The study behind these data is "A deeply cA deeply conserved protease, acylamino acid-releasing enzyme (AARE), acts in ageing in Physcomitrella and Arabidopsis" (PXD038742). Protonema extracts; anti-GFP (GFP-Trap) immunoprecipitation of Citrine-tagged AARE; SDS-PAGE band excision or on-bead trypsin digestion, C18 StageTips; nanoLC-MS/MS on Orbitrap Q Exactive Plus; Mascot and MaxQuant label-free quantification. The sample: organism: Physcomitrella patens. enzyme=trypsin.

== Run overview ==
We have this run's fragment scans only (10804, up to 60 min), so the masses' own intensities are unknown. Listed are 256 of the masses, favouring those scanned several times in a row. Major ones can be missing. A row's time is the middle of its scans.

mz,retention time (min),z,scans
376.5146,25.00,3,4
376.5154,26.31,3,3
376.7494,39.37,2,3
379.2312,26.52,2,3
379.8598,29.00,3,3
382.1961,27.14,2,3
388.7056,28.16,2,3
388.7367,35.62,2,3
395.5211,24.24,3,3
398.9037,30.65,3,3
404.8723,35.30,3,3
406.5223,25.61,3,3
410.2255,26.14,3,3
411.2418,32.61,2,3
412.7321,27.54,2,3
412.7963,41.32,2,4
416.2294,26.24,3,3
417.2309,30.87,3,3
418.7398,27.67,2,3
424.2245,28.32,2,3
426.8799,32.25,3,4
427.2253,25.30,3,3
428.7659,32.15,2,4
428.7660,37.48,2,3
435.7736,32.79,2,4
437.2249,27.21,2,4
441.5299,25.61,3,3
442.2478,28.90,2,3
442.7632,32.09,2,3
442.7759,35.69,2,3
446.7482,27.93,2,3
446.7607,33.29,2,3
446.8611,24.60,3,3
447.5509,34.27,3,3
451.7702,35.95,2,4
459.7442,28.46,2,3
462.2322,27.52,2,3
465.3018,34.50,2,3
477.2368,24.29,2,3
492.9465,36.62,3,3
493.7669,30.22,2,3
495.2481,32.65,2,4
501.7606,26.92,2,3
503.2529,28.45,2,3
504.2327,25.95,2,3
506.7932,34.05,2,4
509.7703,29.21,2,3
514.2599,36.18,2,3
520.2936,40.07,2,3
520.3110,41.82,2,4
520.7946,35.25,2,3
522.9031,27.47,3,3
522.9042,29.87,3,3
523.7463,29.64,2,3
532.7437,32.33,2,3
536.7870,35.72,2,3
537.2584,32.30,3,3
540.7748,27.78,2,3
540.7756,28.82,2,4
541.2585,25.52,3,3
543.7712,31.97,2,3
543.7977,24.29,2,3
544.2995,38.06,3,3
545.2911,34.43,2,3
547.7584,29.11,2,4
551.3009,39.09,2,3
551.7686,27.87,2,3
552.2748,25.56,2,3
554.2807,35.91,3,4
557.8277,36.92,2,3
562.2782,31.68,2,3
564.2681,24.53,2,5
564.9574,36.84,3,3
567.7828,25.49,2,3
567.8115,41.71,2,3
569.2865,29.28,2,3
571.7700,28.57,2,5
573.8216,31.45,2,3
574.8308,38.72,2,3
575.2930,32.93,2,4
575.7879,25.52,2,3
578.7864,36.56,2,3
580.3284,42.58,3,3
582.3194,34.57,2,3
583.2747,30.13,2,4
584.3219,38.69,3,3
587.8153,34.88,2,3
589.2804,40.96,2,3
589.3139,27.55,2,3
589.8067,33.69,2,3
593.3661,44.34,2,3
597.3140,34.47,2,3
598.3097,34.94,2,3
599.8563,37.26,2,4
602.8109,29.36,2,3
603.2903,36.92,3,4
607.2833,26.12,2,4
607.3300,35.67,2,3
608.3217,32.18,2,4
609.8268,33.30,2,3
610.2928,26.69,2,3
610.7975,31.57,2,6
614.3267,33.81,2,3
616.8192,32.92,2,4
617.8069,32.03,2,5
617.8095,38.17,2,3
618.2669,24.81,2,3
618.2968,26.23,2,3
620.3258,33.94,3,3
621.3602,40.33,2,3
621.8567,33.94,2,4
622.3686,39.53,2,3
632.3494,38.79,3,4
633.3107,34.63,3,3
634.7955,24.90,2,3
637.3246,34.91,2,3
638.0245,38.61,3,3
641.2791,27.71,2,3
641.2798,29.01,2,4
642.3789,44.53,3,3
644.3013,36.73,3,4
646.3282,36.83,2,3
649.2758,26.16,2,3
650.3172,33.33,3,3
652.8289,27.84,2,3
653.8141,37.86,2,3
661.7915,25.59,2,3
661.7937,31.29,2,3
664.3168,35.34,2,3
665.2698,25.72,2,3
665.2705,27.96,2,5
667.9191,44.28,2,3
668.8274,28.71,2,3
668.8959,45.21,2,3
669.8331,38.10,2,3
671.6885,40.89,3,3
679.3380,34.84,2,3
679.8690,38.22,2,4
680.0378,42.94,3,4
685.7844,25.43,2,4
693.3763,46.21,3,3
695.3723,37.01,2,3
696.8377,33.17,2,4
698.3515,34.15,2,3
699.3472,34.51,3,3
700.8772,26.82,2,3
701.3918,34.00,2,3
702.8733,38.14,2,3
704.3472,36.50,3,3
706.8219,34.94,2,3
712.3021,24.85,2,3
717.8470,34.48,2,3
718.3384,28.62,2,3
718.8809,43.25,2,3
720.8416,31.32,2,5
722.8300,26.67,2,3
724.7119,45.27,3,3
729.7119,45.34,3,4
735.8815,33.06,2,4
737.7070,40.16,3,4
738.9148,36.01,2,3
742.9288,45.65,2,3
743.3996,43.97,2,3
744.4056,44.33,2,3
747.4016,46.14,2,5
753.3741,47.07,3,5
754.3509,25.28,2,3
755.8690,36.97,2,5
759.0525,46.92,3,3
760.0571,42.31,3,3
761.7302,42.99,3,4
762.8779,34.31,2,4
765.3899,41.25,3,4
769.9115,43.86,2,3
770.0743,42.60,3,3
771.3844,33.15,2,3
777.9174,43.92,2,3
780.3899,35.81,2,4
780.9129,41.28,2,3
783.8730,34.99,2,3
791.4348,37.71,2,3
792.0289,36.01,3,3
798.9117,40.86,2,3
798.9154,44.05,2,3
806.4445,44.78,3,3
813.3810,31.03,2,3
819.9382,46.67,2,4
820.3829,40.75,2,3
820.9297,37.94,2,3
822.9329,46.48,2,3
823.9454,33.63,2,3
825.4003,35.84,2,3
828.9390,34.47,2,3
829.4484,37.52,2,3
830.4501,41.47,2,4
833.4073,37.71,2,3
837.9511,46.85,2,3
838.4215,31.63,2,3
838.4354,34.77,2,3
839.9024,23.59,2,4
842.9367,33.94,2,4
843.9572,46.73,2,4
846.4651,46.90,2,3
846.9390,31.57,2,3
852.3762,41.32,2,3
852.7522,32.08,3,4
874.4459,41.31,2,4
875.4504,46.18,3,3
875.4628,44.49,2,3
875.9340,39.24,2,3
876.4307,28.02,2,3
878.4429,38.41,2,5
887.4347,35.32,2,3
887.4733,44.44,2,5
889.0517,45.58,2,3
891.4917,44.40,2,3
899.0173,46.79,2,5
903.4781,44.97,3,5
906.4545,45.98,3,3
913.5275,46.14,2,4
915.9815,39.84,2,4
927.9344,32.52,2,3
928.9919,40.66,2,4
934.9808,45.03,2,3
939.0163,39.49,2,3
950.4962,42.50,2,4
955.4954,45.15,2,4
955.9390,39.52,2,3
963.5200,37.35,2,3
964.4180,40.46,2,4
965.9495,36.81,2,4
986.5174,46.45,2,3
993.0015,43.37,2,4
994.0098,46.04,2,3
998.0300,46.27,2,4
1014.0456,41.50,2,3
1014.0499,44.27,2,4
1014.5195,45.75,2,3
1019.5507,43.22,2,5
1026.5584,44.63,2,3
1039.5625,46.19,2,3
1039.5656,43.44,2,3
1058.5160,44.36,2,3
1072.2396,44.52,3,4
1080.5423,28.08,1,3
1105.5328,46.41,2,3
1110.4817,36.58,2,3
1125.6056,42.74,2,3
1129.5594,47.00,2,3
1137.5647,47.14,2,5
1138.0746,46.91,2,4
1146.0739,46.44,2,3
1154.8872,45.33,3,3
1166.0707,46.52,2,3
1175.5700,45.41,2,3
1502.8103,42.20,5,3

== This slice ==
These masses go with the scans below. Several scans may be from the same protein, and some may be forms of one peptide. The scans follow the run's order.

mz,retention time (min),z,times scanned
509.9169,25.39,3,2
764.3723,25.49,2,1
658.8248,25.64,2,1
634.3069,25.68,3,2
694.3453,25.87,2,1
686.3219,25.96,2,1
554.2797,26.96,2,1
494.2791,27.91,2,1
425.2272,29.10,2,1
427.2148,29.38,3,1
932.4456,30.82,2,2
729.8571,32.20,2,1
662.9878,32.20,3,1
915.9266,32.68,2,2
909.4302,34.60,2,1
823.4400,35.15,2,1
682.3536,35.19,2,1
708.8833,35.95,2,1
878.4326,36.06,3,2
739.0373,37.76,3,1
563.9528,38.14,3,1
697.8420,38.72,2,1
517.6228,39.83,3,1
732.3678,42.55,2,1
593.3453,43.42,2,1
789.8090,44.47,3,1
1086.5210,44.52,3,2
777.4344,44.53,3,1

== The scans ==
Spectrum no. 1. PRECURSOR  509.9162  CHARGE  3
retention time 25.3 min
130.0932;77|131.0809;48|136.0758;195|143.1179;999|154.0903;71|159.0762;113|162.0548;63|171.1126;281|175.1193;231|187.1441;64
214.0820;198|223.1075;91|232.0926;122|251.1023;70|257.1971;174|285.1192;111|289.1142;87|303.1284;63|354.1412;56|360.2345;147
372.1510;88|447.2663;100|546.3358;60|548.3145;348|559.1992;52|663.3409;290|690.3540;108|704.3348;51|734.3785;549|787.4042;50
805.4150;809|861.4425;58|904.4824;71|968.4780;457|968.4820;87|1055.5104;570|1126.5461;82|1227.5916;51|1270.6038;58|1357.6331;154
Likeliest peptide: AVSGSASYAADTSGKR (99%)
Fragment matches: [(175.1193, "y1 +R"), (360.2345, "y3 +GK"), (447.2663, "y4 +S"), (548.3145, "y5 +T"), (663.3409, "y6 +D"), (734.3785, "y7 +A"), (805.4150, "y8 +A"), (968.4780, "y9 +Y"), (1055.5104, "y10 +S"), (1126.5461, "y11 +A"), (1270.6038, "y13 +GS"), (1357.6331, "y14 +S"), (171.1126, "b2 +AV"), (787.4042, "y8-H2O"), (143.1179, "a2"), (131.0809, "int SA-CO"), (159.0762, "int SA"), (214.0820, "int SGS-H2O"), (223.1075, "int SY-CO"), (232.0926, "int SGS"), (251.1023, "int SY"), (303.1284, "int SGSA"), (136.0758, "imm. Y")]

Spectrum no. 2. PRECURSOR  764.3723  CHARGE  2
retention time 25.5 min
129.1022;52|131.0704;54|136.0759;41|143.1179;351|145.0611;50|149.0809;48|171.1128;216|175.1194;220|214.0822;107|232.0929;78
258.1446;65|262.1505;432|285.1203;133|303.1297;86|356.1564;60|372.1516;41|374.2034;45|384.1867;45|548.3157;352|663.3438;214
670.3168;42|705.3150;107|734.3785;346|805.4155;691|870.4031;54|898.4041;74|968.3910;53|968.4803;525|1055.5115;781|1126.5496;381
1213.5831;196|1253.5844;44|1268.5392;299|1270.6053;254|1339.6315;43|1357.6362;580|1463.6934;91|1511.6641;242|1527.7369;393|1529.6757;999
Same neutral mass as scan 1, at another charge and at about the same time. The peaks in common include scan 1's y6, y7, y8, y9, y10, y11, y13 and y14.
Likeliest peptide: AVSGSASYAADTSGKR (99%)
Fragment matches: [(175.1194, "y1 +R"), (548.3157, "y5"), (663.3438, "y6 +D"), (734.3785, "y7 +A"), (805.4155, "y8 +A"), (968.4803, "y9 +Y"), (1055.5115, "y10 +S"), (1126.5496, "y11 +A"), (1213.5831, "y12 +S"), (1270.6053, "y13 +G"), (1357.6362, "y14 +S"), (171.1128, "b2 +AV"), (258.1446, "b3 +S"), (1253.5844, "y13-NH3"), (1339.6315, "y14-H2O"), (670.3168, "y14-H2O^2"), (384.1867, "b5-H2O"), (705.3150, "b8-H2O"), (143.1179, "a2"), (1527.7369, "parent"), (145.0611, "int SG"), (214.0822, "int SGS-H2O"), (232.0929, "int SGS"), (303.1297, "int SGSA"), (374.2034, "int TSGK"), (136.0759, "imm. Y")]

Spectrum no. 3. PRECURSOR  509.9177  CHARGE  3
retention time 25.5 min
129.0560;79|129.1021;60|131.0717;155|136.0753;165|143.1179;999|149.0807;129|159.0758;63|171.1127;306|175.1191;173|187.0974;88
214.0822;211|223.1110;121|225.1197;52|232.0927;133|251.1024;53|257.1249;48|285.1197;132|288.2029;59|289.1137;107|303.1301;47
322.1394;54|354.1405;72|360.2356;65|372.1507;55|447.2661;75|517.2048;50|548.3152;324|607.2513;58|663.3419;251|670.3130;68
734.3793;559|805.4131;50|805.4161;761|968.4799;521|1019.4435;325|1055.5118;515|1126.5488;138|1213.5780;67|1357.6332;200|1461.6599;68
Same neutral mass as scan 2, in a different charge state and at about the same time. The peaks in common include scan 2's y6, y7, y8, y9, y10, y11, y12 and y14.
Likeliest peptide: AVSGSASYAADTSGKR (99%)
Fragment matches: [(175.1191, "y1 +R"), (360.2356, "y3 +GK"), (447.2661, "y4 +S"), (548.3152, "y5 +T"), (663.3419, "y6 +D"), (734.3793, "y7 +A"), (805.4161, "y8 +A"), (968.4799, "y9 +Y"), (1055.5118, "y10 +S"), (1126.5488, "y11 +A"), (1213.5780, "y12 +S"), (1357.6332, "y14 +SG"), (171.1127, "b2 +AV"), (670.3130, "y14-H2O^2"), (143.1179, "a2"), (159.0758, "int SA"), (214.0822, "int SGS-H2O"), (232.0927, "int SGS"), (251.1024, "int SY"), (303.1301, "int SGSA"), (322.1394, "int ASY"), (136.0753, "imm. Y")]

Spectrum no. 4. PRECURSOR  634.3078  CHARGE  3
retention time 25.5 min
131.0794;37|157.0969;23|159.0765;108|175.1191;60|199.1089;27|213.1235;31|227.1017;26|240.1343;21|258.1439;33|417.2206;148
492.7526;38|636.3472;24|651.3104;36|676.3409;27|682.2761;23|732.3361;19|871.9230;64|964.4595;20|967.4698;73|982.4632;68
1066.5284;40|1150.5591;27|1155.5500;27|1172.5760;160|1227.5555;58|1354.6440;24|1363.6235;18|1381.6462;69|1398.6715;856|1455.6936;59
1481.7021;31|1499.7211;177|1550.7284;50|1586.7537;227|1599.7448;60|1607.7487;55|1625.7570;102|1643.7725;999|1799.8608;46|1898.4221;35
Likeliest peptide: TGVGSTPESTPQRADNQR (99%)
Fragment matches: [(175.1191, "y1 +R"), (417.2206, "y3 +NQ"), (492.7526, "y8^2"), (1172.5760, "y10 +ST"), (651.3104, "y11^2 +E"), (1398.6715, "y12 +P"), (1499.7211, "y13 +T"), (1586.7537, "y14 +S"), (1643.7725, "y15 +G"), (871.9230, "y16^2 +V"), (1799.8608, "y17 +G"), (159.0765, "b2 +TG"), (258.1439, "b3 +V"), (967.4698, "y8-NH3"), (1155.5500, "y10-NH3"), (1381.6462, "y12-NH3"), (1481.7021, "y13-H2O"), (1625.7570, "y15-H2O"), (240.1343, "b3-H2O"), (131.0794, "a2"), (157.0969, "int GV"), (199.1089, "int TP"), (227.1017, "int PE")]

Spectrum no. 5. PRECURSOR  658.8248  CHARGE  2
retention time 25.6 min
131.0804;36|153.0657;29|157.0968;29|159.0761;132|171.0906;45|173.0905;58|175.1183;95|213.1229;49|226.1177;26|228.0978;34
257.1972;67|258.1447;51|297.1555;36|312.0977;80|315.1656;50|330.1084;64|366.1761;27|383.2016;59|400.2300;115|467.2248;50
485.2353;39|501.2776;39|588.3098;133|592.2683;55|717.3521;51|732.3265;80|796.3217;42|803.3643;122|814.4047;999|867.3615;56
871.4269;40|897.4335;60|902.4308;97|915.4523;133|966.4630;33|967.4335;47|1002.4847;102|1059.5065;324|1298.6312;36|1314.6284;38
Compared with scan 4, the neutral mass is about 584.27 Da lighter. Shared peaks include that scan's b2, b3 and y1. Moved by the same mass: that scan's y10 to 588.3098 (y5 here), y12 to 814.4047 (y7 here), y13 to 915.4523 (y8 here), y14 to 1002.4847 (y9 here), y15 to 1059.5065 (y10 here).
Likeliest peptide: TGVGSTPESTPQR (99%)
Fragment matches: [(175.1183, "y1 +R"), (400.2300, "y3 +PQ"), (501.2776, "y4 +T"), (588.3098, "y5 +S"), (717.3521, "y6 +E"), (814.4047, "y7 +P"), (915.4523, "y8 +T"), (1002.4847, "y9 +S"), (1059.5065, "y10 +G"), (159.0761, "b2 +TG"), (258.1447, "b3 +V"), (315.1656, "b4 +G"), (383.2016, "y3-NH3"), (897.4335, "y8-H2O"), (297.1555, "b4-H2O"), (485.2353, "b6-H2O"), (131.0804, "a2"), (157.0968, "int GV"), (226.1177, "int PQ")]

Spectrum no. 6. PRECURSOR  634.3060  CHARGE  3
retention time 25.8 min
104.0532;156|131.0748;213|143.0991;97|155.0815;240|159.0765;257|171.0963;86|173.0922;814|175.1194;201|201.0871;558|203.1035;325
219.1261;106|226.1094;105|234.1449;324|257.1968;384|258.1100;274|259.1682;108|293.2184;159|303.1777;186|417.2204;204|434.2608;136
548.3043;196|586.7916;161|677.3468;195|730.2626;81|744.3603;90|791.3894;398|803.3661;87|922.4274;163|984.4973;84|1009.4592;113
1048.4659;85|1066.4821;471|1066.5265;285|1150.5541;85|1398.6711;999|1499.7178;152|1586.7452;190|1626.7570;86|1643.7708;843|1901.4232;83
Same precursor as scan 4 and at about the same time. Recurring here: that scan's b2, y1, y3, y12, y13, y14 and y15.
Likeliest peptide: TGVGSTPESTPQRADNQR (99%)
Fragment matches: [(175.1194, "y1 +R"), (303.1777, "y2 +Q"), (417.2204, "y3 +N"), (984.4973, "y8"), (586.7916, "y10^2 +ST"), (1398.6711, "y12 +PE"), (1499.7178, "y13 +T"), (1586.7452, "y14 +S"), (1643.7708, "y15 +G"), (159.0765, "b2 +TG"), (1626.7570, "y15-NH3")]

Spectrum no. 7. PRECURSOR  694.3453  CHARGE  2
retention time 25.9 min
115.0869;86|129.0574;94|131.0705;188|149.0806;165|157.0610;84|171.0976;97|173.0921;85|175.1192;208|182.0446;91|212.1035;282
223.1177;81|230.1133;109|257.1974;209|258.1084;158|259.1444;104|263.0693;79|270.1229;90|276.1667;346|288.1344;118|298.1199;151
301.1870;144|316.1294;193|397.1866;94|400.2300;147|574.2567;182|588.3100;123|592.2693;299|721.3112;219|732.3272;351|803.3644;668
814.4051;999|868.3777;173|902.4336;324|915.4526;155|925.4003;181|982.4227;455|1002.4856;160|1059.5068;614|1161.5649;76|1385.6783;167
Relative to scan 5, the neutral mass is about 71.04 Da heavier. The peaks in common include that scan's y1, y3, y5, y7, y8, y9 and y10. Shifted by that mass: that scan's b2 to 230.1133 (b3 here).
Likeliest peptide: ATGVGSTPESTPQR (99%)
Fragment matches: [(175.1192, "y1 +R"), (400.2300, "y3 +PQ"), (588.3100, "y5 +ST"), (814.4051, "y7 +PE"), (915.4526, "y8 +T"), (1002.4856, "y9 +S"), (1059.5068, "y10 +G"), (173.0921, "b2 +AT"), (230.1133, "b3 +G"), (212.1035, "b3-H2O")]
Likely also present: AADM[Oxidation]GGFESNDTR, 2+, precursor 693.78. Ions: b3 258.1084, y2 276.1667, y5 592.2693, y6 721.3112, y7 868.3777, y8 925.4003, y9 982.4227

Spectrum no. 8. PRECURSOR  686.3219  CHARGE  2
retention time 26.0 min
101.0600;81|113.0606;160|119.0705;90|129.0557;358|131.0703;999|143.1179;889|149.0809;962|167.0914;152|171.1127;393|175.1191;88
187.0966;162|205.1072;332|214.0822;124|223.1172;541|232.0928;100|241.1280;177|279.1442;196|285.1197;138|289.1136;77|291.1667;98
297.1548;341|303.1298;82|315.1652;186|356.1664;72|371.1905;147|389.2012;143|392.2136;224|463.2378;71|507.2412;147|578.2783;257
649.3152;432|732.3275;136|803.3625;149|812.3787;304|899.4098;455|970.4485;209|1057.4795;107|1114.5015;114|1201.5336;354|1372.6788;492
Compared with scan 1, this peptide measures about 156.10 Da lighter. Recurring here: scan 1's b2. Moved by the same mass: scan 1's y4 to 291.1667 (y3 here), y5 to 392.2136 (y4 here), y6 to 507.2412 (y5 here), y7 to 578.2783 (y6 here), y8 to 649.3152 (y7 here).
Likeliest peptide: AVSGSASYAADTSGK (99%)
Fragment matches: [(291.1667, "y3 +SGK"), (392.2136, "y4 +T"), (507.2412, "y5 +D"), (578.2783, "y6 +A"), (649.3152, "y7 +A"), (812.3787, "y8 +Y"), (899.4098, "y9 +S"), (970.4485, "y10 +A"), (1057.4795, "y11 +S"), (1114.5015, "y12 +G"), (1201.5336, "y13 +S"), (171.1127, "b2 +AV"), (315.1652, "b4 +SG"), (297.1548, "b4-H2O"), (143.1179, "a2"), (214.0822, "int SGS-H2O"), (232.0928, "int SGS"), (303.1298, "int SGSA")]

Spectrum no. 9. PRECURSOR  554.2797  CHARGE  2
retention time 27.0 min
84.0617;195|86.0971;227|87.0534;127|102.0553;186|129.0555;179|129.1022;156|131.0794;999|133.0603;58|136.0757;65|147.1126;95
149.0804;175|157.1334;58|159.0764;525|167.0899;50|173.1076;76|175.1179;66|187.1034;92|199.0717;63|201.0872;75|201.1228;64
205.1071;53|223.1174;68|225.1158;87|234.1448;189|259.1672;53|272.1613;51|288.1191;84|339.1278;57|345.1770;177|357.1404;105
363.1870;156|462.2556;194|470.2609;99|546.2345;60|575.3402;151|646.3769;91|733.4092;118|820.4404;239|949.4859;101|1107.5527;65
Likeliest peptide: SAESSALVESK (99%)
Fragment matches: [(147.1126, "y1 +K"), (234.1448, "y2 +S"), (363.1870, "y3 +E"), (462.2556, "y4 +V"), (575.3402, "y5 +L"), (646.3769, "y6 +A"), (733.4092, "y7 +S"), (820.4404, "y8 +S"), (949.4859, "y9 +E"), (159.0764, "b2 +SA"), (288.1191, "b3 +E"), (129.1022, "y1-H2O"), (345.1770, "y3-H2O"), (357.1404, "b4-H2O"), (131.0794, "a2"), (1107.5527, "parent"), (201.0872, "int AE"), (272.1613, "int SAL"), (86.0971, "imm. L/I"), (102.0553, "imm. E")]

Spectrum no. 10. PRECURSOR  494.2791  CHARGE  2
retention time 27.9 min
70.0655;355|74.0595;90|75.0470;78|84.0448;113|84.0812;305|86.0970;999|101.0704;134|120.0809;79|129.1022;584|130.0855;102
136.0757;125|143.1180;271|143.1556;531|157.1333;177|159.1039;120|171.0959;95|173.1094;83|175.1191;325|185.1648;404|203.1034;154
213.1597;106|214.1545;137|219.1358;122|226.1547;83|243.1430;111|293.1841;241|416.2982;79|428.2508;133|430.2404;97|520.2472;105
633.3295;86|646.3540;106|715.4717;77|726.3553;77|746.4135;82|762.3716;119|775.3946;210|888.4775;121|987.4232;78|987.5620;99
Likeliest peptide: VLEDDLKR (99%)
Fragment matches: [(175.1191, "y1 +R"), (416.2982, "y3 +LK"), (646.3540, "y5 +DD"), (775.3946, "y6 +E"), (888.4775, "y7 +L"), (213.1597, "b2 +VL"), (185.1648, "a2"), (84.0448, "imm. E-H2O"), (84.0812, "imm. K-NH3"), (86.0970, "imm. L/I")]

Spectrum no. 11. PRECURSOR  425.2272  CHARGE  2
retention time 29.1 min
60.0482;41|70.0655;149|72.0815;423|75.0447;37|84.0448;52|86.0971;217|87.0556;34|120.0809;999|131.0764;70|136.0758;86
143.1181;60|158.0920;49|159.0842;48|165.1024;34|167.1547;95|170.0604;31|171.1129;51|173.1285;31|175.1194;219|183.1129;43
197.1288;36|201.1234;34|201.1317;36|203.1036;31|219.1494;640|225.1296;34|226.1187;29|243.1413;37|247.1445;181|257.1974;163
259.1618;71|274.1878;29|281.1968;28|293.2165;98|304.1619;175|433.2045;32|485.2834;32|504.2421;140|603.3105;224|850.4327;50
Likeliest peptide: FVVAEER (99%)
Fragment matches: [(175.1194, "y1 +R"), (304.1619, "y2 +E"), (433.2045, "y3 +E"), (504.2421, "y4 +A"), (603.3105, "y5 +V"), (247.1445, "b2 +FV"), (158.0920, "y1-NH3"), (219.1494, "a2"), (143.1181, "int VA-CO"), (171.1129, "int VA"), (72.0815, "imm. V"), (84.0448, "imm. E-H2O"), (120.0809, "imm. F")]

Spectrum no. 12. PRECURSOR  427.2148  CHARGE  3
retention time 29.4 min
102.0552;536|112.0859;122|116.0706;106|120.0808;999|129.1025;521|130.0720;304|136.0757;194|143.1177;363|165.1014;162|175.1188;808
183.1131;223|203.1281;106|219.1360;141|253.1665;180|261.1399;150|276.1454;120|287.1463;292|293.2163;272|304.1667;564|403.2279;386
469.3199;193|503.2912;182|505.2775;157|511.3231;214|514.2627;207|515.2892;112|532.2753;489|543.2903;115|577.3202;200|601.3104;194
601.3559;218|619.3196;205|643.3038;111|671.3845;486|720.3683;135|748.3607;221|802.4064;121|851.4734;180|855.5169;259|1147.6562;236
Likeliest peptide: FRVESEEVER (99%)
Fragment matches: [(175.1188, "y1 +R"), (304.1667, "y2 +E"), (403.2279, "y3 +V"), (532.2753, "y4 +E"), (619.3196, "b5"), (748.3607, "b6 +E"), (514.2627, "y4-H2O"), (643.3038, "y5-H2O"), (287.1463, "b2-NH3"), (601.3104, "b5-H2O"), (720.3683, "a6"), (102.0552, "imm. E"), (112.0859, "imm. R-NH3"), (120.0808, "imm. F")]

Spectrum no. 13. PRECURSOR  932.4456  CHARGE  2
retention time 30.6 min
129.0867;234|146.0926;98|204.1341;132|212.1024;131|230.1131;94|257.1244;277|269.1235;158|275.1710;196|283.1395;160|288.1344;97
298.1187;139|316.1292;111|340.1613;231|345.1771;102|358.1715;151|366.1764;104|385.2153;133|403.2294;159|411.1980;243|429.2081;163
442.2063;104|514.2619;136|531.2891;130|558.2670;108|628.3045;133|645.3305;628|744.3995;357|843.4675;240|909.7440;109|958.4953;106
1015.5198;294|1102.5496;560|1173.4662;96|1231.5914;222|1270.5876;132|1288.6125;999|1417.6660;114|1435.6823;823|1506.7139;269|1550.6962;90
Likeliest peptide: AGQTAFGESGDVVNQQAGK (99%)
Fragment matches: [(204.1341, "y2 +GK"), (275.1710, "y3 +A"), (403.2294, "y4 +Q"), (531.2891, "y5 +Q"), (645.3305, "y6 +N"), (744.3995, "y7 +V"), (843.4675, "y8 +V"), (958.4953, "y9 +D"), (1015.5198, "y10 +G"), (1102.5496, "y11 +S"), (1231.5914, "y12 +E"), (1288.6125, "y13 +G"), (1435.6823, "y14 +F"), (1506.7139, "y15 +A"), (257.1244, "b3 +AGQ"), (358.1715, "b4 +T"), (429.2081, "b5 +A"), (514.2619, "y5-NH3"), (628.3045, "y6-NH3"), (1417.6660, "y14-H2O"), (340.1613, "b4-H2O"), (411.1980, "b5-H2O"), (558.2670, "b6-H2O"), (212.1024, "int QT-H2O"), (230.1131, "int QT"), (442.2063, "int NQQA")]

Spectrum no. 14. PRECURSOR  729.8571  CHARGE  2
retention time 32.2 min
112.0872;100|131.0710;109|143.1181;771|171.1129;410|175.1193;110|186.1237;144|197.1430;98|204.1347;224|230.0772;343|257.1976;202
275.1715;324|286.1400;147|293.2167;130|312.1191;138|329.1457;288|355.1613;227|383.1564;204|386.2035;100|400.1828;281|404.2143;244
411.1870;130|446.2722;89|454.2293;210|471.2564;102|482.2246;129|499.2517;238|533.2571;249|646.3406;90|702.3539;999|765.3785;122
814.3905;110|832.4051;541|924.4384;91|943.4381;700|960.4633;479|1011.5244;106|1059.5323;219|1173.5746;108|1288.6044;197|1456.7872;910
Likeliest peptide: AVDNVQEGLEEAGK (99%)
Fragment matches: [(204.1347, "y2 +GK"), (275.1715, "y3 +A"), (404.2143, "y4 +E"), (533.2571, "y5 +E"), (646.3406, "y6 +L"), (832.4051, "y8 +EG"), (960.4633, "y9 +Q"), (1059.5323, "y10 +V"), (1173.5746, "y11 +N"), (1288.6044, "y12 +D"), (171.1129, "b2 +AV"), (286.1400, "b3 +D"), (400.1828, "b4 +N"), (499.2517, "b5 +V"), (186.1237, "y2-H2O"), (386.2035, "y4-H2O"), (814.3905, "y8-H2O"), (943.4381, "y9-NH3"), (383.1564, "b4-NH3"), (482.2246, "b5-NH3"), (143.1181, "a2"), (471.2564, "a5"), (230.0772, "int DN"), (329.1457, "int VDN")]

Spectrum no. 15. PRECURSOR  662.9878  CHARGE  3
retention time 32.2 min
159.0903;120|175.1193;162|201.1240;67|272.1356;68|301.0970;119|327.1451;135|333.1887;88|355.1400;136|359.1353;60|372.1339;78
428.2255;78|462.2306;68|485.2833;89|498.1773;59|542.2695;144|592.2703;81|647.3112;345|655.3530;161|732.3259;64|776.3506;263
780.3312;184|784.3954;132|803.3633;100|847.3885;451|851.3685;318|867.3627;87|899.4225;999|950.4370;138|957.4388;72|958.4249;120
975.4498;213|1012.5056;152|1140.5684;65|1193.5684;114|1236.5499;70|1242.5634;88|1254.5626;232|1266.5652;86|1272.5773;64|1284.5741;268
Likeliest peptide: RVGDNLEDIQAEGQESAR (99%)
Fragment matches: [(175.1193, "y1 +R"), (333.1887, "y3 +SA"), (462.2306, "y4 +E"), (647.3112, "y6 +GQ"), (776.3506, "y7 +E"), (847.3885, "y8 +A"), (975.4498, "y9 +Q"), (428.2255, "b4"), (542.2695, "b5 +N"), (655.3530, "b6 +L"), (784.3954, "b7 +E"), (899.4225, "b8 +D"), (1012.5056, "b9 +I"), (1140.5684, "b10 +Q"), (957.4388, "y9-H2O"), (958.4249, "y9-NH3")]

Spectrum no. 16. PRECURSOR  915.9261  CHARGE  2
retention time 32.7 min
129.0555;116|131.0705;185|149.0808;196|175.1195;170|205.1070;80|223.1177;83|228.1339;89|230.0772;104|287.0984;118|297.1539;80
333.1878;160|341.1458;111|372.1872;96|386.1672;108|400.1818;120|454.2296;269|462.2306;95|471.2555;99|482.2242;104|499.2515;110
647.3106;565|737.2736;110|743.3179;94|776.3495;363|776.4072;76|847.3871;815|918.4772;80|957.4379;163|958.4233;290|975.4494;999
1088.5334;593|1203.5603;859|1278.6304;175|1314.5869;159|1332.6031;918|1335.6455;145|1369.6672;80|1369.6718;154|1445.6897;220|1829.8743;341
Against scan 15, the neutral mass is about 156.10 Da lighter. The peaks in common include that scan's y1, y3, y4, y6, y7, y8 and y9. Shifted by that mass: scan 15's b5 to 386.1672 (b4 here), b6 to 499.2515 (b5 here), b8 to 743.3179 (b7 here).
Likeliest peptide: VGDNLEDIQAEGQESAR (99%)
Fragment matches: [(175.1195, "y1 +R"), (333.1878, "y3 +SA"), (462.2306, "y4 +E"), (647.3106, "y6 +GQ"), (776.3495, "y7 +E"), (847.3871, "y8 +A"), (975.4494, "y9 +Q"), (1088.5334, "y10 +I"), (1203.5603, "y11 +D"), (1332.6031, "y12 +E"), (1445.6897, "y13 +L"), (386.1672, "b4"), (499.2515, "b5 +L"), (743.3179, "b7 +ED"), (957.4379, "y9-H2O"), (958.4233, "y9-NH3"), (1314.5869, "y12-H2O"), (482.2242, "b5-NH3"), (471.2555, "a5"), (228.1339, "int NL"), (230.0772, "int DN"), (287.0984, "int GDN"), (400.1818, "int GDNL")]

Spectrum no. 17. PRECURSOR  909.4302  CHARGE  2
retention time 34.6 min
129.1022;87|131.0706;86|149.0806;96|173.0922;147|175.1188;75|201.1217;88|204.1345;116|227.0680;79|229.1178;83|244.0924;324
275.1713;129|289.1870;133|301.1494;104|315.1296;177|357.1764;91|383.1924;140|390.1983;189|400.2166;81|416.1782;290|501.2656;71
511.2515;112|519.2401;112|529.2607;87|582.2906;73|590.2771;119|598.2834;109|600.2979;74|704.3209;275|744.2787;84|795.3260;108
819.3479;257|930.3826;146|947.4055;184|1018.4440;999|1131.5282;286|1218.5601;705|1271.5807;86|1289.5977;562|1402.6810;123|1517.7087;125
Likeliest peptide: TAQDLASIAQDNAEDAGK (99%)
Fragment matches: [(204.1345, "y2 +GK"), (275.1713, "y3 +A"), (390.1983, "y4 +D"), (519.2401, "y5 +E"), (590.2771, "y6 +A"), (704.3209, "y7 +N"), (819.3479, "y8 +D"), (947.4055, "y9 +Q"), (1018.4440, "y10 +A"), (1131.5282, "y11 +I"), (1218.5601, "y12 +S"), (1289.5977, "y13 +A"), (1402.6810, "y14 +L"), (1517.7087, "y15 +D"), (173.0922, "b2 +TA"), (301.1494, "b3 +Q"), (416.1782, "b4 +D"), (529.2607, "b5 +L"), (600.2979, "b6 +A"), (129.1022, "y1-H2O"), (930.3826, "y9-NH3"), (1271.5807, "y13-H2O"), (511.2515, "b5-H2O"), (582.2906, "b6-H2O"), (501.2656, "a5"), (201.1217, "int SI"), (229.1178, "int DL"), (244.0924, "int QD"), (315.1296, "int AQD"), (357.1764, "int QDL"), (400.2166, "int SIAQ")]

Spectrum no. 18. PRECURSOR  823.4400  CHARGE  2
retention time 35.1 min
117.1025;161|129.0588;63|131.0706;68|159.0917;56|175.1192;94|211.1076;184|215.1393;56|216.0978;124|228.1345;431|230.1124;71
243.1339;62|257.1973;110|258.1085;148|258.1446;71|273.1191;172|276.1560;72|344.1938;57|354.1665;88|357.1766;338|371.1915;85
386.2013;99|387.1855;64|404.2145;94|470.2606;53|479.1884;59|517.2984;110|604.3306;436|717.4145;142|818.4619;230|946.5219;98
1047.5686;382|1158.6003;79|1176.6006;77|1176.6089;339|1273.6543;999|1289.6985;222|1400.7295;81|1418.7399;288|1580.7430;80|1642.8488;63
Likeliest peptide: VQELETQTISLQEK (99%)
Fragment matches: [(276.1560, "y2 +EK"), (404.2145, "y3 +Q"), (517.2984, "y4 +L"), (604.3306, "y5 +S"), (717.4145, "y6 +I"), (818.4619, "y7 +T"), (946.5219, "y8 +Q"), (1047.5686, "y9 +T"), (1176.6089, "y10 +E"), (1289.6985, "y11 +L"), (1418.7399, "y12 +E"), (228.1345, "b2 +VQ"), (357.1766, "b3 +E"), (470.2606, "b4 +L"), (258.1446, "y2-H2O"), (386.2013, "y3-H2O"), (387.1855, "y3-NH3"), (1158.6003, "y10-H2O"), (1400.7295, "y12-H2O"), (211.1076, "b2-NH3"), (215.1393, "int TI"), (230.1124, "int TQ"), (243.1339, "int EL"), (258.1085, "int QE"), (371.1915, "int QEL")]

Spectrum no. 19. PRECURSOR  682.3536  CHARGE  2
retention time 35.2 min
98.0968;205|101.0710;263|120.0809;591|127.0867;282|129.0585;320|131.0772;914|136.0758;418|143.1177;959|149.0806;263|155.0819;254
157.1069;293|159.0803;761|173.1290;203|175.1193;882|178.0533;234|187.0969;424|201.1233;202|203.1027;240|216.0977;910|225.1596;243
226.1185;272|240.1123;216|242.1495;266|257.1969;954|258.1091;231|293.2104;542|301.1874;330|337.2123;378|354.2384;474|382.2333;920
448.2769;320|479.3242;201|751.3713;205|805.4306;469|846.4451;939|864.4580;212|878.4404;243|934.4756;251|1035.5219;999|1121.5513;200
Likeliest peptide: SAGITEDEISTLK (90%)
Fragment matches: [(448.2769, "y4"), (805.4306, "y7 +DEI"), (934.4756, "y8 +E"), (1035.5219, "y9 +T"), (216.0977, "b3 +SAG")]

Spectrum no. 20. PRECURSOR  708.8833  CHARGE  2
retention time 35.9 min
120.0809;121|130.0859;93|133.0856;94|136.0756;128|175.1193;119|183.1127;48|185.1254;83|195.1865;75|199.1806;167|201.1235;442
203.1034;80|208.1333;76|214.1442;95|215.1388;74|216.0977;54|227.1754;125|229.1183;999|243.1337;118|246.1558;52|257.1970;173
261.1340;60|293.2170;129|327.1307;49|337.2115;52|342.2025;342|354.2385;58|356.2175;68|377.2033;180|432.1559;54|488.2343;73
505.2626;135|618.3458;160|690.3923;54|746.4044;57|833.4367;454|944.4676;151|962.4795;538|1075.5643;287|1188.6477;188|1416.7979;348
Likeliest peptide: VELLESQLQTEK (99%)
Fragment matches: [(377.2033, "y3 +TEK"), (505.2626, "y4 +Q"), (618.3458, "y5 +L"), (746.4044, "y6 +Q"), (833.4367, "y7 +S"), (962.4795, "y8 +E"), (1075.5643, "y9 +L"), (1188.6477, "y10 +L"), (229.1183, "b2 +VE"), (342.2025, "b3 +L"), (130.0859, "y1-NH3"), (488.2343, "y4-NH3"), (944.4676, "y8-H2O"), (201.1235, "a2"), (199.1806, "int LL-CO"), (215.1388, "int EL-CO"), (216.0977, "int SQ"), (227.1754, "int LL"), (243.1337, "int EL"), (356.2175, "int ELL")]

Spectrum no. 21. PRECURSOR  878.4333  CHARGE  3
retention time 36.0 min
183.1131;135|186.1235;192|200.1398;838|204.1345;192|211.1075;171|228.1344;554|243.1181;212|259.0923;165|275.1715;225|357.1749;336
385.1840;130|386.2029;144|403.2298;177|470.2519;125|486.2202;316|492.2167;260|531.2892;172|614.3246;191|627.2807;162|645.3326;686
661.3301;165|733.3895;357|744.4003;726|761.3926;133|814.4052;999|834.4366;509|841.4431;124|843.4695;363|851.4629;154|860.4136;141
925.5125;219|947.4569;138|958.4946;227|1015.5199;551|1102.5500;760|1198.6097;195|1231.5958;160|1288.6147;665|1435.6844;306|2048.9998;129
Relative to scan 13, the neutral mass is about 769.40 Da heavier. Shared peaks include that scan's y7, y8, y9, y10, y11, y12, y13 and y14. Shifted by that mass: scan 13's b5 to 1198.6097 (b12 here).
Likeliest peptide: NLEEVGKAGQTAFGESGDVVNQQAGK (99%)
Fragment matches: [(204.1345, "y2 +GK"), (275.1715, "y3 +A"), (403.2298, "y4 +Q"), (531.2892, "y5 +Q"), (645.3326, "y6 +N"), (744.4003, "y7 +V"), (843.4695, "y8 +V"), (958.4946, "y9 +D"), (1015.5199, "y10 +G"), (1102.5500, "y11 +S"), (1231.5958, "y12 +E"), (1288.6147, "y13 +G"), (1435.6844, "y14 +F"), (2048.9998, "y21"), (228.1344, "b2 +NL"), (357.1749, "b3 +E"), (486.2202, "b4 +E"), (841.4431, "b8"), (1198.6097, "b12"), (186.1235, "y2-H2O"), (386.2029, "y4-NH3"), (211.1075, "b2-NH3"), (200.1398, "a2"), (259.0923, "int EE"), (385.1840, "int QQAG")]

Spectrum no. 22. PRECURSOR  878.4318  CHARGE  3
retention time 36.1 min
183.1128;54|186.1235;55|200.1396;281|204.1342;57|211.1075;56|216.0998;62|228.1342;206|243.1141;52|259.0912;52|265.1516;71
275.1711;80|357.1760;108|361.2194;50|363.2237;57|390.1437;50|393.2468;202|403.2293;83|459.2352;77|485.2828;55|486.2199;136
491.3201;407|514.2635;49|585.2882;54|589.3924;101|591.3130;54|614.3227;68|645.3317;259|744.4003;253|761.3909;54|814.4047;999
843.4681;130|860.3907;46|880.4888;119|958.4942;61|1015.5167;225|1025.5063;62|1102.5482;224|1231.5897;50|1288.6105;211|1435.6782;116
The same precursor as scan 21 and at about the same time. Recurring here: scan 21's y7, y8, y9, y10, y11, y12, y13 and y14.
Likeliest peptide: NLEEVGKAGQTAFGESGDVVNQQAGK (99%)
Fragment matches: [(204.1342, "y2 +GK"), (275.1711, "y3 +A"), (403.2293, "y4 +Q"), (645.3317, "y6 +NQ"), (744.4003, "y7 +V"), (843.4681, "y8 +V"), (958.4942, "y9 +D"), (1015.5167, "y10 +G"), (1102.5482, "y11 +S"), (1231.5897, "y12 +E"), (1288.6105, "y13 +G"), (1435.6782, "y14 +F"), (228.1342, "b2 +NL"), (357.1760, "b3 +E"), (486.2199, "b4 +E"), (585.2882, "b5 +V"), (186.1235, "y2-H2O"), (514.2635, "y5-NH3"), (211.1075, "b2-NH3"), (200.1396, "a2"), (259.0912, "int EE")]

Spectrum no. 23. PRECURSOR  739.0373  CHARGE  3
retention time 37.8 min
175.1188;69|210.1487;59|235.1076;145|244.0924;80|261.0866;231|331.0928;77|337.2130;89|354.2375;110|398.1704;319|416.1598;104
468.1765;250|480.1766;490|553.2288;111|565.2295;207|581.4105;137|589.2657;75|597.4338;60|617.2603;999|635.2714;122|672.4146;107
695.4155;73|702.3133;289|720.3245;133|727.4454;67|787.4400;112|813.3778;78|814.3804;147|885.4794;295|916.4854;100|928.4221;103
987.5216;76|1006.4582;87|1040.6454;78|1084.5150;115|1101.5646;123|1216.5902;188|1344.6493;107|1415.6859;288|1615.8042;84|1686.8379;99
Relative to scan 17, the neutral mass is about 397.24 Da heavier. Shifted by that mass: scan 17's y3 to 672.4146 (y6 here), y4 to 787.4400 (y7 here), y5 to 916.4854 (y8 here), y6 to 987.5216 (y9 here), y7 to 1101.5646 (y10 here).
Likeliest peptide: TAQDLASIAQDNAEDAGKQLR (99%)
Fragment matches: [(175.1188, "y1 +R"), (672.4146, "y6"), (787.4400, "y7 +D"), (916.4854, "y8 +E"), (987.5216, "y9 +A"), (1101.5646, "y10 +N"), (1216.5902, "y11 +D"), (1344.6493, "y12 +Q"), (1415.6859, "y13 +A"), (1615.8042, "y15 +SI"), (1686.8379, "y16 +A"), (398.1704, "b4-H2O"), (244.0924, "int DAG")]

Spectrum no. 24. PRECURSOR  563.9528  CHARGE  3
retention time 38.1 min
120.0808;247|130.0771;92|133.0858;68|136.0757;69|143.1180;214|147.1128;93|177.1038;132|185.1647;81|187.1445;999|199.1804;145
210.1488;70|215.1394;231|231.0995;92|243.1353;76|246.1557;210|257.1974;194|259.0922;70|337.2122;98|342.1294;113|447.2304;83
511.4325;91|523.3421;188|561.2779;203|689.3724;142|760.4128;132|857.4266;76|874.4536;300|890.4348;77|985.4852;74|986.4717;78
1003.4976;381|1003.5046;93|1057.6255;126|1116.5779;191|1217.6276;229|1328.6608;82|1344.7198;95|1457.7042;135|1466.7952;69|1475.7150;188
Likeliest peptide: TLEETLENAKWEAR (99%)
Fragment matches: [(246.1557, "y2 +AR"), (561.2779, "y4 +WE"), (689.3724, "y5 +K"), (760.4128, "y6 +A"), (874.4536, "y7 +N"), (1003.4976, "y8 +E"), (1116.5779, "y9 +L"), (1217.6276, "y10 +T"), (1475.7150, "y12 +EE"), (215.1394, "b2 +TL"), (857.4266, "y7-NH3"), (985.4852, "y8-H2O"), (986.4717, "y8-NH3"), (1328.6608, "y11-H2O"), (1457.7042, "y12-H2O"), (187.1445, "a2"), (231.0995, "int ET"), (243.1353, "int LE"), (259.0922, "int EE")]

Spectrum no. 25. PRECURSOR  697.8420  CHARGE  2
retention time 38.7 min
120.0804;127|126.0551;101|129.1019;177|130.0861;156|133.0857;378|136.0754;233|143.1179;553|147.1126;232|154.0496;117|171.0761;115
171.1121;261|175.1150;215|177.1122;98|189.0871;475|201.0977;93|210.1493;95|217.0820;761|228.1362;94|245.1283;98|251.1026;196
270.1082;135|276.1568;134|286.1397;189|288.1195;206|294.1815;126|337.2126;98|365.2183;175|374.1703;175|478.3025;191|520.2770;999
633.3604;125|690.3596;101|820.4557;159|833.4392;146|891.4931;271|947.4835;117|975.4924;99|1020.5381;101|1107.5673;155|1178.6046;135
Likeliest peptide: SEASEANDILAFK (99%)
Fragment matches: [(147.1126, "y1 +K"), (294.1815, "y2 +F"), (365.2183, "y3 +A"), (478.3025, "y4 +L"), (820.4557, "y7 +NDI"), (891.4931, "y8 +A"), (1020.5381, "y9 +E"), (1107.5673, "y10 +S"), (1178.6046, "y11 +A"), (217.0820, "b2 +SE"), (288.1195, "b3 +A"), (129.1019, "y1-H2O"), (130.0861, "y1-NH3"), (270.1082, "b3-H2O"), (189.0871, "a2"), (120.0804, "imm. F")]

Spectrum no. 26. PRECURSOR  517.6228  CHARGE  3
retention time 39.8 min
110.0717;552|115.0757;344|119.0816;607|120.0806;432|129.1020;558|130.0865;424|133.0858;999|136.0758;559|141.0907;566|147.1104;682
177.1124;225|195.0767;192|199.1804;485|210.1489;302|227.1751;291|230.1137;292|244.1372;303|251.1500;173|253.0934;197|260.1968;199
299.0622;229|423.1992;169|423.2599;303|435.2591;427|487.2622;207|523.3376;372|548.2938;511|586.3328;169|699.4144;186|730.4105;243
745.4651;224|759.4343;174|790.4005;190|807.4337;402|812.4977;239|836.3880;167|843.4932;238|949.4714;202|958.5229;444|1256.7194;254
Likeliest peptide: TQILHDLNENLLK (99%)
Fragment matches: [(147.1104, "y1 +K"), (260.1968, "y2 +L"), (730.4105, "y6"), (843.4932, "y7 +L"), (958.5229, "y8 +D"), (548.2938, "y9^2 +H"), (230.1137, "b2 +TQ"), (129.1020, "y1-H2O"), (130.0865, "y1-NH3"), (110.0717, "imm. H")]

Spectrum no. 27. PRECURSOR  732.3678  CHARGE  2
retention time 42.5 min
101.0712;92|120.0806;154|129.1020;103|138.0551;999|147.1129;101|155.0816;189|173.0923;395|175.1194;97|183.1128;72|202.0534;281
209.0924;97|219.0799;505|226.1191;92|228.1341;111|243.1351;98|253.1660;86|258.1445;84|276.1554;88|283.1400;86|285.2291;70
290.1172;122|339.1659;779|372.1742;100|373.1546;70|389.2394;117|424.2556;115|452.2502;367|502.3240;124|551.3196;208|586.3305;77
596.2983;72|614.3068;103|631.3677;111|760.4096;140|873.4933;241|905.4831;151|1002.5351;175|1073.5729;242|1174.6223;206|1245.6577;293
Likeliest peptide: no reliable match

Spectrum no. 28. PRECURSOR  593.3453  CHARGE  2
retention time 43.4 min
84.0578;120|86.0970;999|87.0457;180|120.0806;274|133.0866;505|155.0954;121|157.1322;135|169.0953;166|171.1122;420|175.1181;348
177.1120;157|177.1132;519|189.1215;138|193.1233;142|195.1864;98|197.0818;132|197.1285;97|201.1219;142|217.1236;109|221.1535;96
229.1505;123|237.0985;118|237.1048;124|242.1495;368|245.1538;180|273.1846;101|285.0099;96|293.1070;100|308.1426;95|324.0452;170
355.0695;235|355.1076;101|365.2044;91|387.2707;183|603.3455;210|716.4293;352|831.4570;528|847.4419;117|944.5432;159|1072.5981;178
Likeliest peptide: IGALDLTDLVR (99%)
Fragment matches: [(175.1181, "y1 +R"), (387.2707, "y3 +LV"), (603.3455, "y5 +TD"), (716.4293, "y6 +L"), (831.4570, "y7 +D"), (944.5432, "y8 +L"), (1072.5981, "y10 +GA"), (171.1122, "b2 +IG"), (242.1495, "b3 +A"), (86.0970, "imm. L/I")]

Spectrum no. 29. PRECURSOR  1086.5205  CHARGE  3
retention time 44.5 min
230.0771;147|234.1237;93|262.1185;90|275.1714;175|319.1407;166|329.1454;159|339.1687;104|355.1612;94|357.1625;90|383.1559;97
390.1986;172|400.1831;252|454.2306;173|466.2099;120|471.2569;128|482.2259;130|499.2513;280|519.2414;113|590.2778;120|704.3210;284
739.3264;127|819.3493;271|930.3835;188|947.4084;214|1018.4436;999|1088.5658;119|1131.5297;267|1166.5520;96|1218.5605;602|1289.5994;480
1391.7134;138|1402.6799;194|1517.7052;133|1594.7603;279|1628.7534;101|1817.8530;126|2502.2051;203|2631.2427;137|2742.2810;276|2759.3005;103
Against scan 17, this peptide measures about 1439.69 Da heavier. The peaks in common include that scan's y8, y9, y10, y11, y12, y13, y14 and y15.
Likeliest peptide: AVDNVQEGLEEAGKTAQDLASIAQDNAEDAGK (99%)
Fragment matches: [(275.1714, "y3 +AGK"), (390.1986, "y4 +D"), (519.2414, "y5 +E"), (590.2778, "y6 +A"), (704.3210, "y7 +N"), (819.3493, "y8 +D"), (947.4084, "y9 +Q"), (1018.4436, "y10 +A"), (1131.5297, "y11 +I"), (1218.5605, "y12 +S"), (1289.5994, "y13 +A"), (1402.6799, "y14 +L"), (1517.7052, "y15 +D"), (1817.8530, "y18 +TAQ"), (1166.5520, "y23^2"), (2502.2051, "y25 +GL"), (2631.2427, "y26 +E"), (2759.3005, "y27 +Q"), (400.1831, "b4"), (499.2513, "b5 +V"), (930.3835, "y9-NH3"), (1628.7534, "y16-NH3"), (2742.2810, "y27-NH3"), (383.1559, "b4-NH3"), (482.2259, "b5-NH3"), (739.3264, "b7-NH3"), (1594.7603, "b16-H2O"), (471.2569, "a5"), (230.0771, "int DN"), (329.1454, "int VDN")]

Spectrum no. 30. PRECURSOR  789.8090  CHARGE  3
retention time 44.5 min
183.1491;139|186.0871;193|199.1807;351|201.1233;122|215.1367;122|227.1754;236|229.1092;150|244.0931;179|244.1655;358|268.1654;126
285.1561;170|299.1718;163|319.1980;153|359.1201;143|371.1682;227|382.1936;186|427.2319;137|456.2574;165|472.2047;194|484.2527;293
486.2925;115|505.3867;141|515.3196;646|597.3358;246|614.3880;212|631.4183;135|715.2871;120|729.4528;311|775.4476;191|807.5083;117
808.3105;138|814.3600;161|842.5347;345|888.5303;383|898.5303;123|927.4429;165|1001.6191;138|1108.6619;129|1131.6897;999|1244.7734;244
Likeliest peptide: LLGQVTIANGGVLPNIHTVLLPK (90%)
Fragment matches: [(244.1655, "y2 +PK"), (807.5083, "y7"), (1131.6897, "y10 +PNI"), (1244.7734, "y11 +L"), (729.4528, "y14^2 +GGV"), (227.1754, "b2 +LL"), (199.1807, "a2"), (285.1561, "int GQV"), (299.1718, "int LGQ")]

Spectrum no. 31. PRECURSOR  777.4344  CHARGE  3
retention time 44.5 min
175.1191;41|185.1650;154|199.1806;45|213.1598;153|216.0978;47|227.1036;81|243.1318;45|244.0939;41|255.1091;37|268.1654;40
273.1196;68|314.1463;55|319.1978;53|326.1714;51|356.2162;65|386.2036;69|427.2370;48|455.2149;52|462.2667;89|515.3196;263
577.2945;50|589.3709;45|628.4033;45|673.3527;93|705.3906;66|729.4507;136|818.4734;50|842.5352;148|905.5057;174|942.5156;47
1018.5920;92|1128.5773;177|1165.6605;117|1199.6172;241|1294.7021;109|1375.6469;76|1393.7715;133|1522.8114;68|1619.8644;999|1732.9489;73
Likeliest peptide: VLIGSQIPEVEFLSLKDSVTR (99%)
Fragment matches: [(175.1191, "y1 +R"), (462.2667, "y4 +SVT"), (577.2945, "y5 +D"), (705.3906, "y6 +K"), (818.4734, "y7 +L"), (905.5057, "y8 +S"), (1018.5920, "y9 +L"), (1294.7021, "y11 +EF"), (1393.7715, "y12 +V"), (1522.8114, "y13 +E"), (1619.8644, "y14 +P"), (1732.9489, "y15 +I"), (213.1598, "b2 +VL"), (185.1650, "a2"), (1165.6605, "parent^2"), (216.0978, "int SQ"), (227.1036, "int PE"), (255.1091, "int GSQ-H2O"), (273.1196, "int GSQ"), (326.1714, "int PEV"), (386.2036, "int IGSQ"), (455.2149, "int PEVE")]

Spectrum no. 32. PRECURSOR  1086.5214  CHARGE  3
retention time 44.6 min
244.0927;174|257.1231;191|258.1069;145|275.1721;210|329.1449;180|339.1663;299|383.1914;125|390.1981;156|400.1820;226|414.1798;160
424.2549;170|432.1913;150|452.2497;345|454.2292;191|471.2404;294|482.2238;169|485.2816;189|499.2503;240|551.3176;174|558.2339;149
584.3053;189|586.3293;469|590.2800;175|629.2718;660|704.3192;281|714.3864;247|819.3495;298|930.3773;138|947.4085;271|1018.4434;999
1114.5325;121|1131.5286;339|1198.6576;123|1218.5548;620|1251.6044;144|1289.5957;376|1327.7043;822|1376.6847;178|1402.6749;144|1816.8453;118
Same precursor as scan 29 and at about the same time. Recurring here: that scan's y7, y8, y9, y10, y11, y12, y13 and y14.
Likeliest peptide: AVDNVQEGLEEAGKTAQDLASIAQDNAEDAGK (90%)
Fragment matches: [(275.1721, "y3 +AGK"), (390.1981, "y4 +D"), (590.2800, "y6 +AE"), (704.3192, "y7 +N"), (819.3495, "y8 +D"), (947.4085, "y9 +Q"), (1018.4434, "y10 +A"), (1131.5286, "y11 +I"), (1218.5548, "y12 +S"), (1289.5957, "y13 +A"), (1402.6749, "y14 +L"), (1251.6044, "y25^2"), (400.1820, "b4"), (499.2503, "b5 +V"), (930.3773, "y9-NH3"), (482.2238, "b5-NH3"), (244.0927, "int QD"), (258.1069, "int QE"), (329.1449, "int VDN")]

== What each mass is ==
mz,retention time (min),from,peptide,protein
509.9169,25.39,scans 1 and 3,AVSGSASYAADTSGKR,NAD(P)-binding domain-containing protein (A0A7I4F661)
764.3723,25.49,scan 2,AVSGSASYAADTSGKR,NAD(P)-binding domain-containing protein (A0A7I4F661)
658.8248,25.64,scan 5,TGVGSTPESTPQR,NAD(P)-binding domain-containing protein (A0A7I4F661)
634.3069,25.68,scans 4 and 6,TGVGSTPESTPQRADNQR,NAD(P)-binding domain-containing protein (A0A7I4F661)
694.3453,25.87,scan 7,ATGVGSTPESTPQR,NAD(P)-binding domain-containing protein (A0A7I4F661)
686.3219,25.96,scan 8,AVSGSASYAADTSGK,NAD(P)-binding domain-containing protein (A0A7I4F661)
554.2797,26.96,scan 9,SAESSALVESK,Uncharacterized protein (A0A2K1KDY4)
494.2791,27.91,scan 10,VLEDDLKR,Uncharacterized protein (A0A2K1KDY4)
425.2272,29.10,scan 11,FVVAEER,Uncharacterized protein (A0A2K1KDY4)
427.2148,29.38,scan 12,FRVESEEVER,Uncharacterized protein (A0A2K1KDY4)
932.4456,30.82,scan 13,AGQTAFGESGDVVNQQAGK,NAD(P)-binding domain-containing protein (A0A7I4F661)
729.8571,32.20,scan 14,AVDNVQEGLEEAGK,NAD(P)-binding domain-containing protein (A0A7I4F661)
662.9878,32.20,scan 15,RVGDNLEDIQAEGQESAR,NAD(P)-binding domain-containing protein (A0A7I4F661)
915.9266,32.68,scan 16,VGDNLEDIQAEGQESAR,NAD(P)-binding domain-containing protein (A0A7I4F661)
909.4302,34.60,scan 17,TAQDLASIAQDNAEDAGK,NAD(P)-binding domain-containing protein (A0A7I4F661)
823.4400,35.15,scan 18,VQELETQTISLQEK,Uncharacterized protein (A0A2K1KDY4)
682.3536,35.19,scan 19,SAGITEDEISTLK,Uncharacterized protein (A0A2K1KDY4)
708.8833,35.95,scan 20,VELLESQLQTEK,Uncharacterized protein (A0A2K1KDY4)
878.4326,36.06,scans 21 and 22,NLEEVGKAGQTAFGESGDVVNQQAGK,NAD(P)-binding domain-containing protein (A0A7I4F661)
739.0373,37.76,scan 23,TAQDLASIAQDNAEDAGKQLR,NAD(P)-binding domain-containing protein (A0A7I4F661)
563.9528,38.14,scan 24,TLEETLENAKWEAR,Uncharacterized protein (A0A2K1KDY4)
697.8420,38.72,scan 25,SEASEANDILAFK,Uncharacterized protein (A0A2K1KDY4)
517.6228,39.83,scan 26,TQILHDLNENLLK,Uncharacterized protein (A0A2K1KDY4)
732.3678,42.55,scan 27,unassigned,-
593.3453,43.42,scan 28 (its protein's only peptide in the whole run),IGALDLTDLVR,4a-hydroxytetrahydrobiopterin dehydratase (A0A2K1KGZ4) (rests on one peptide)
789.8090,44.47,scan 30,LLGQVTIANGGVLPNIHTVLLPK,Histone H2A (A0A2K1JZA1)
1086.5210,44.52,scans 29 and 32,AVDNVQEGLEEAGKTAQDLASIAQDNAEDAGK,NAD(P)-binding domain-containing protein (A0A7I4F661)
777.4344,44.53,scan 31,VLIGSQIPEVEFLSLKDSVTR,Uncharacterized protein (A0A2K1KDY4)

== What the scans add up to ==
- Scans 1, 2, 3, 4, 5, 6, 7, 8, 13, 14, 15, 16, 17, 21, 22, 23, 29 and 32: 13 peptides of NAD(P)-binding domain-containing protein (LOC112292593, A0A7I4F661, Physcomitrium patens). These scans cover residues 58-76, 179-212 and 223-283 of its 676 residues.
- Scans 9, 10, 11, 12, 18, 19, 20, 24, 25, 26 and 31: 11 peptides of Uncharacterized protein (LOC112283466, A0A2K1KDY4, Physcomitrium patens). These scans cover residues 121-133, 227-236, 310-322, 394-400, 452-459, 494-514, 698-708, 735-747, 755-768, 808-819 and 904-917 of its 968 residues.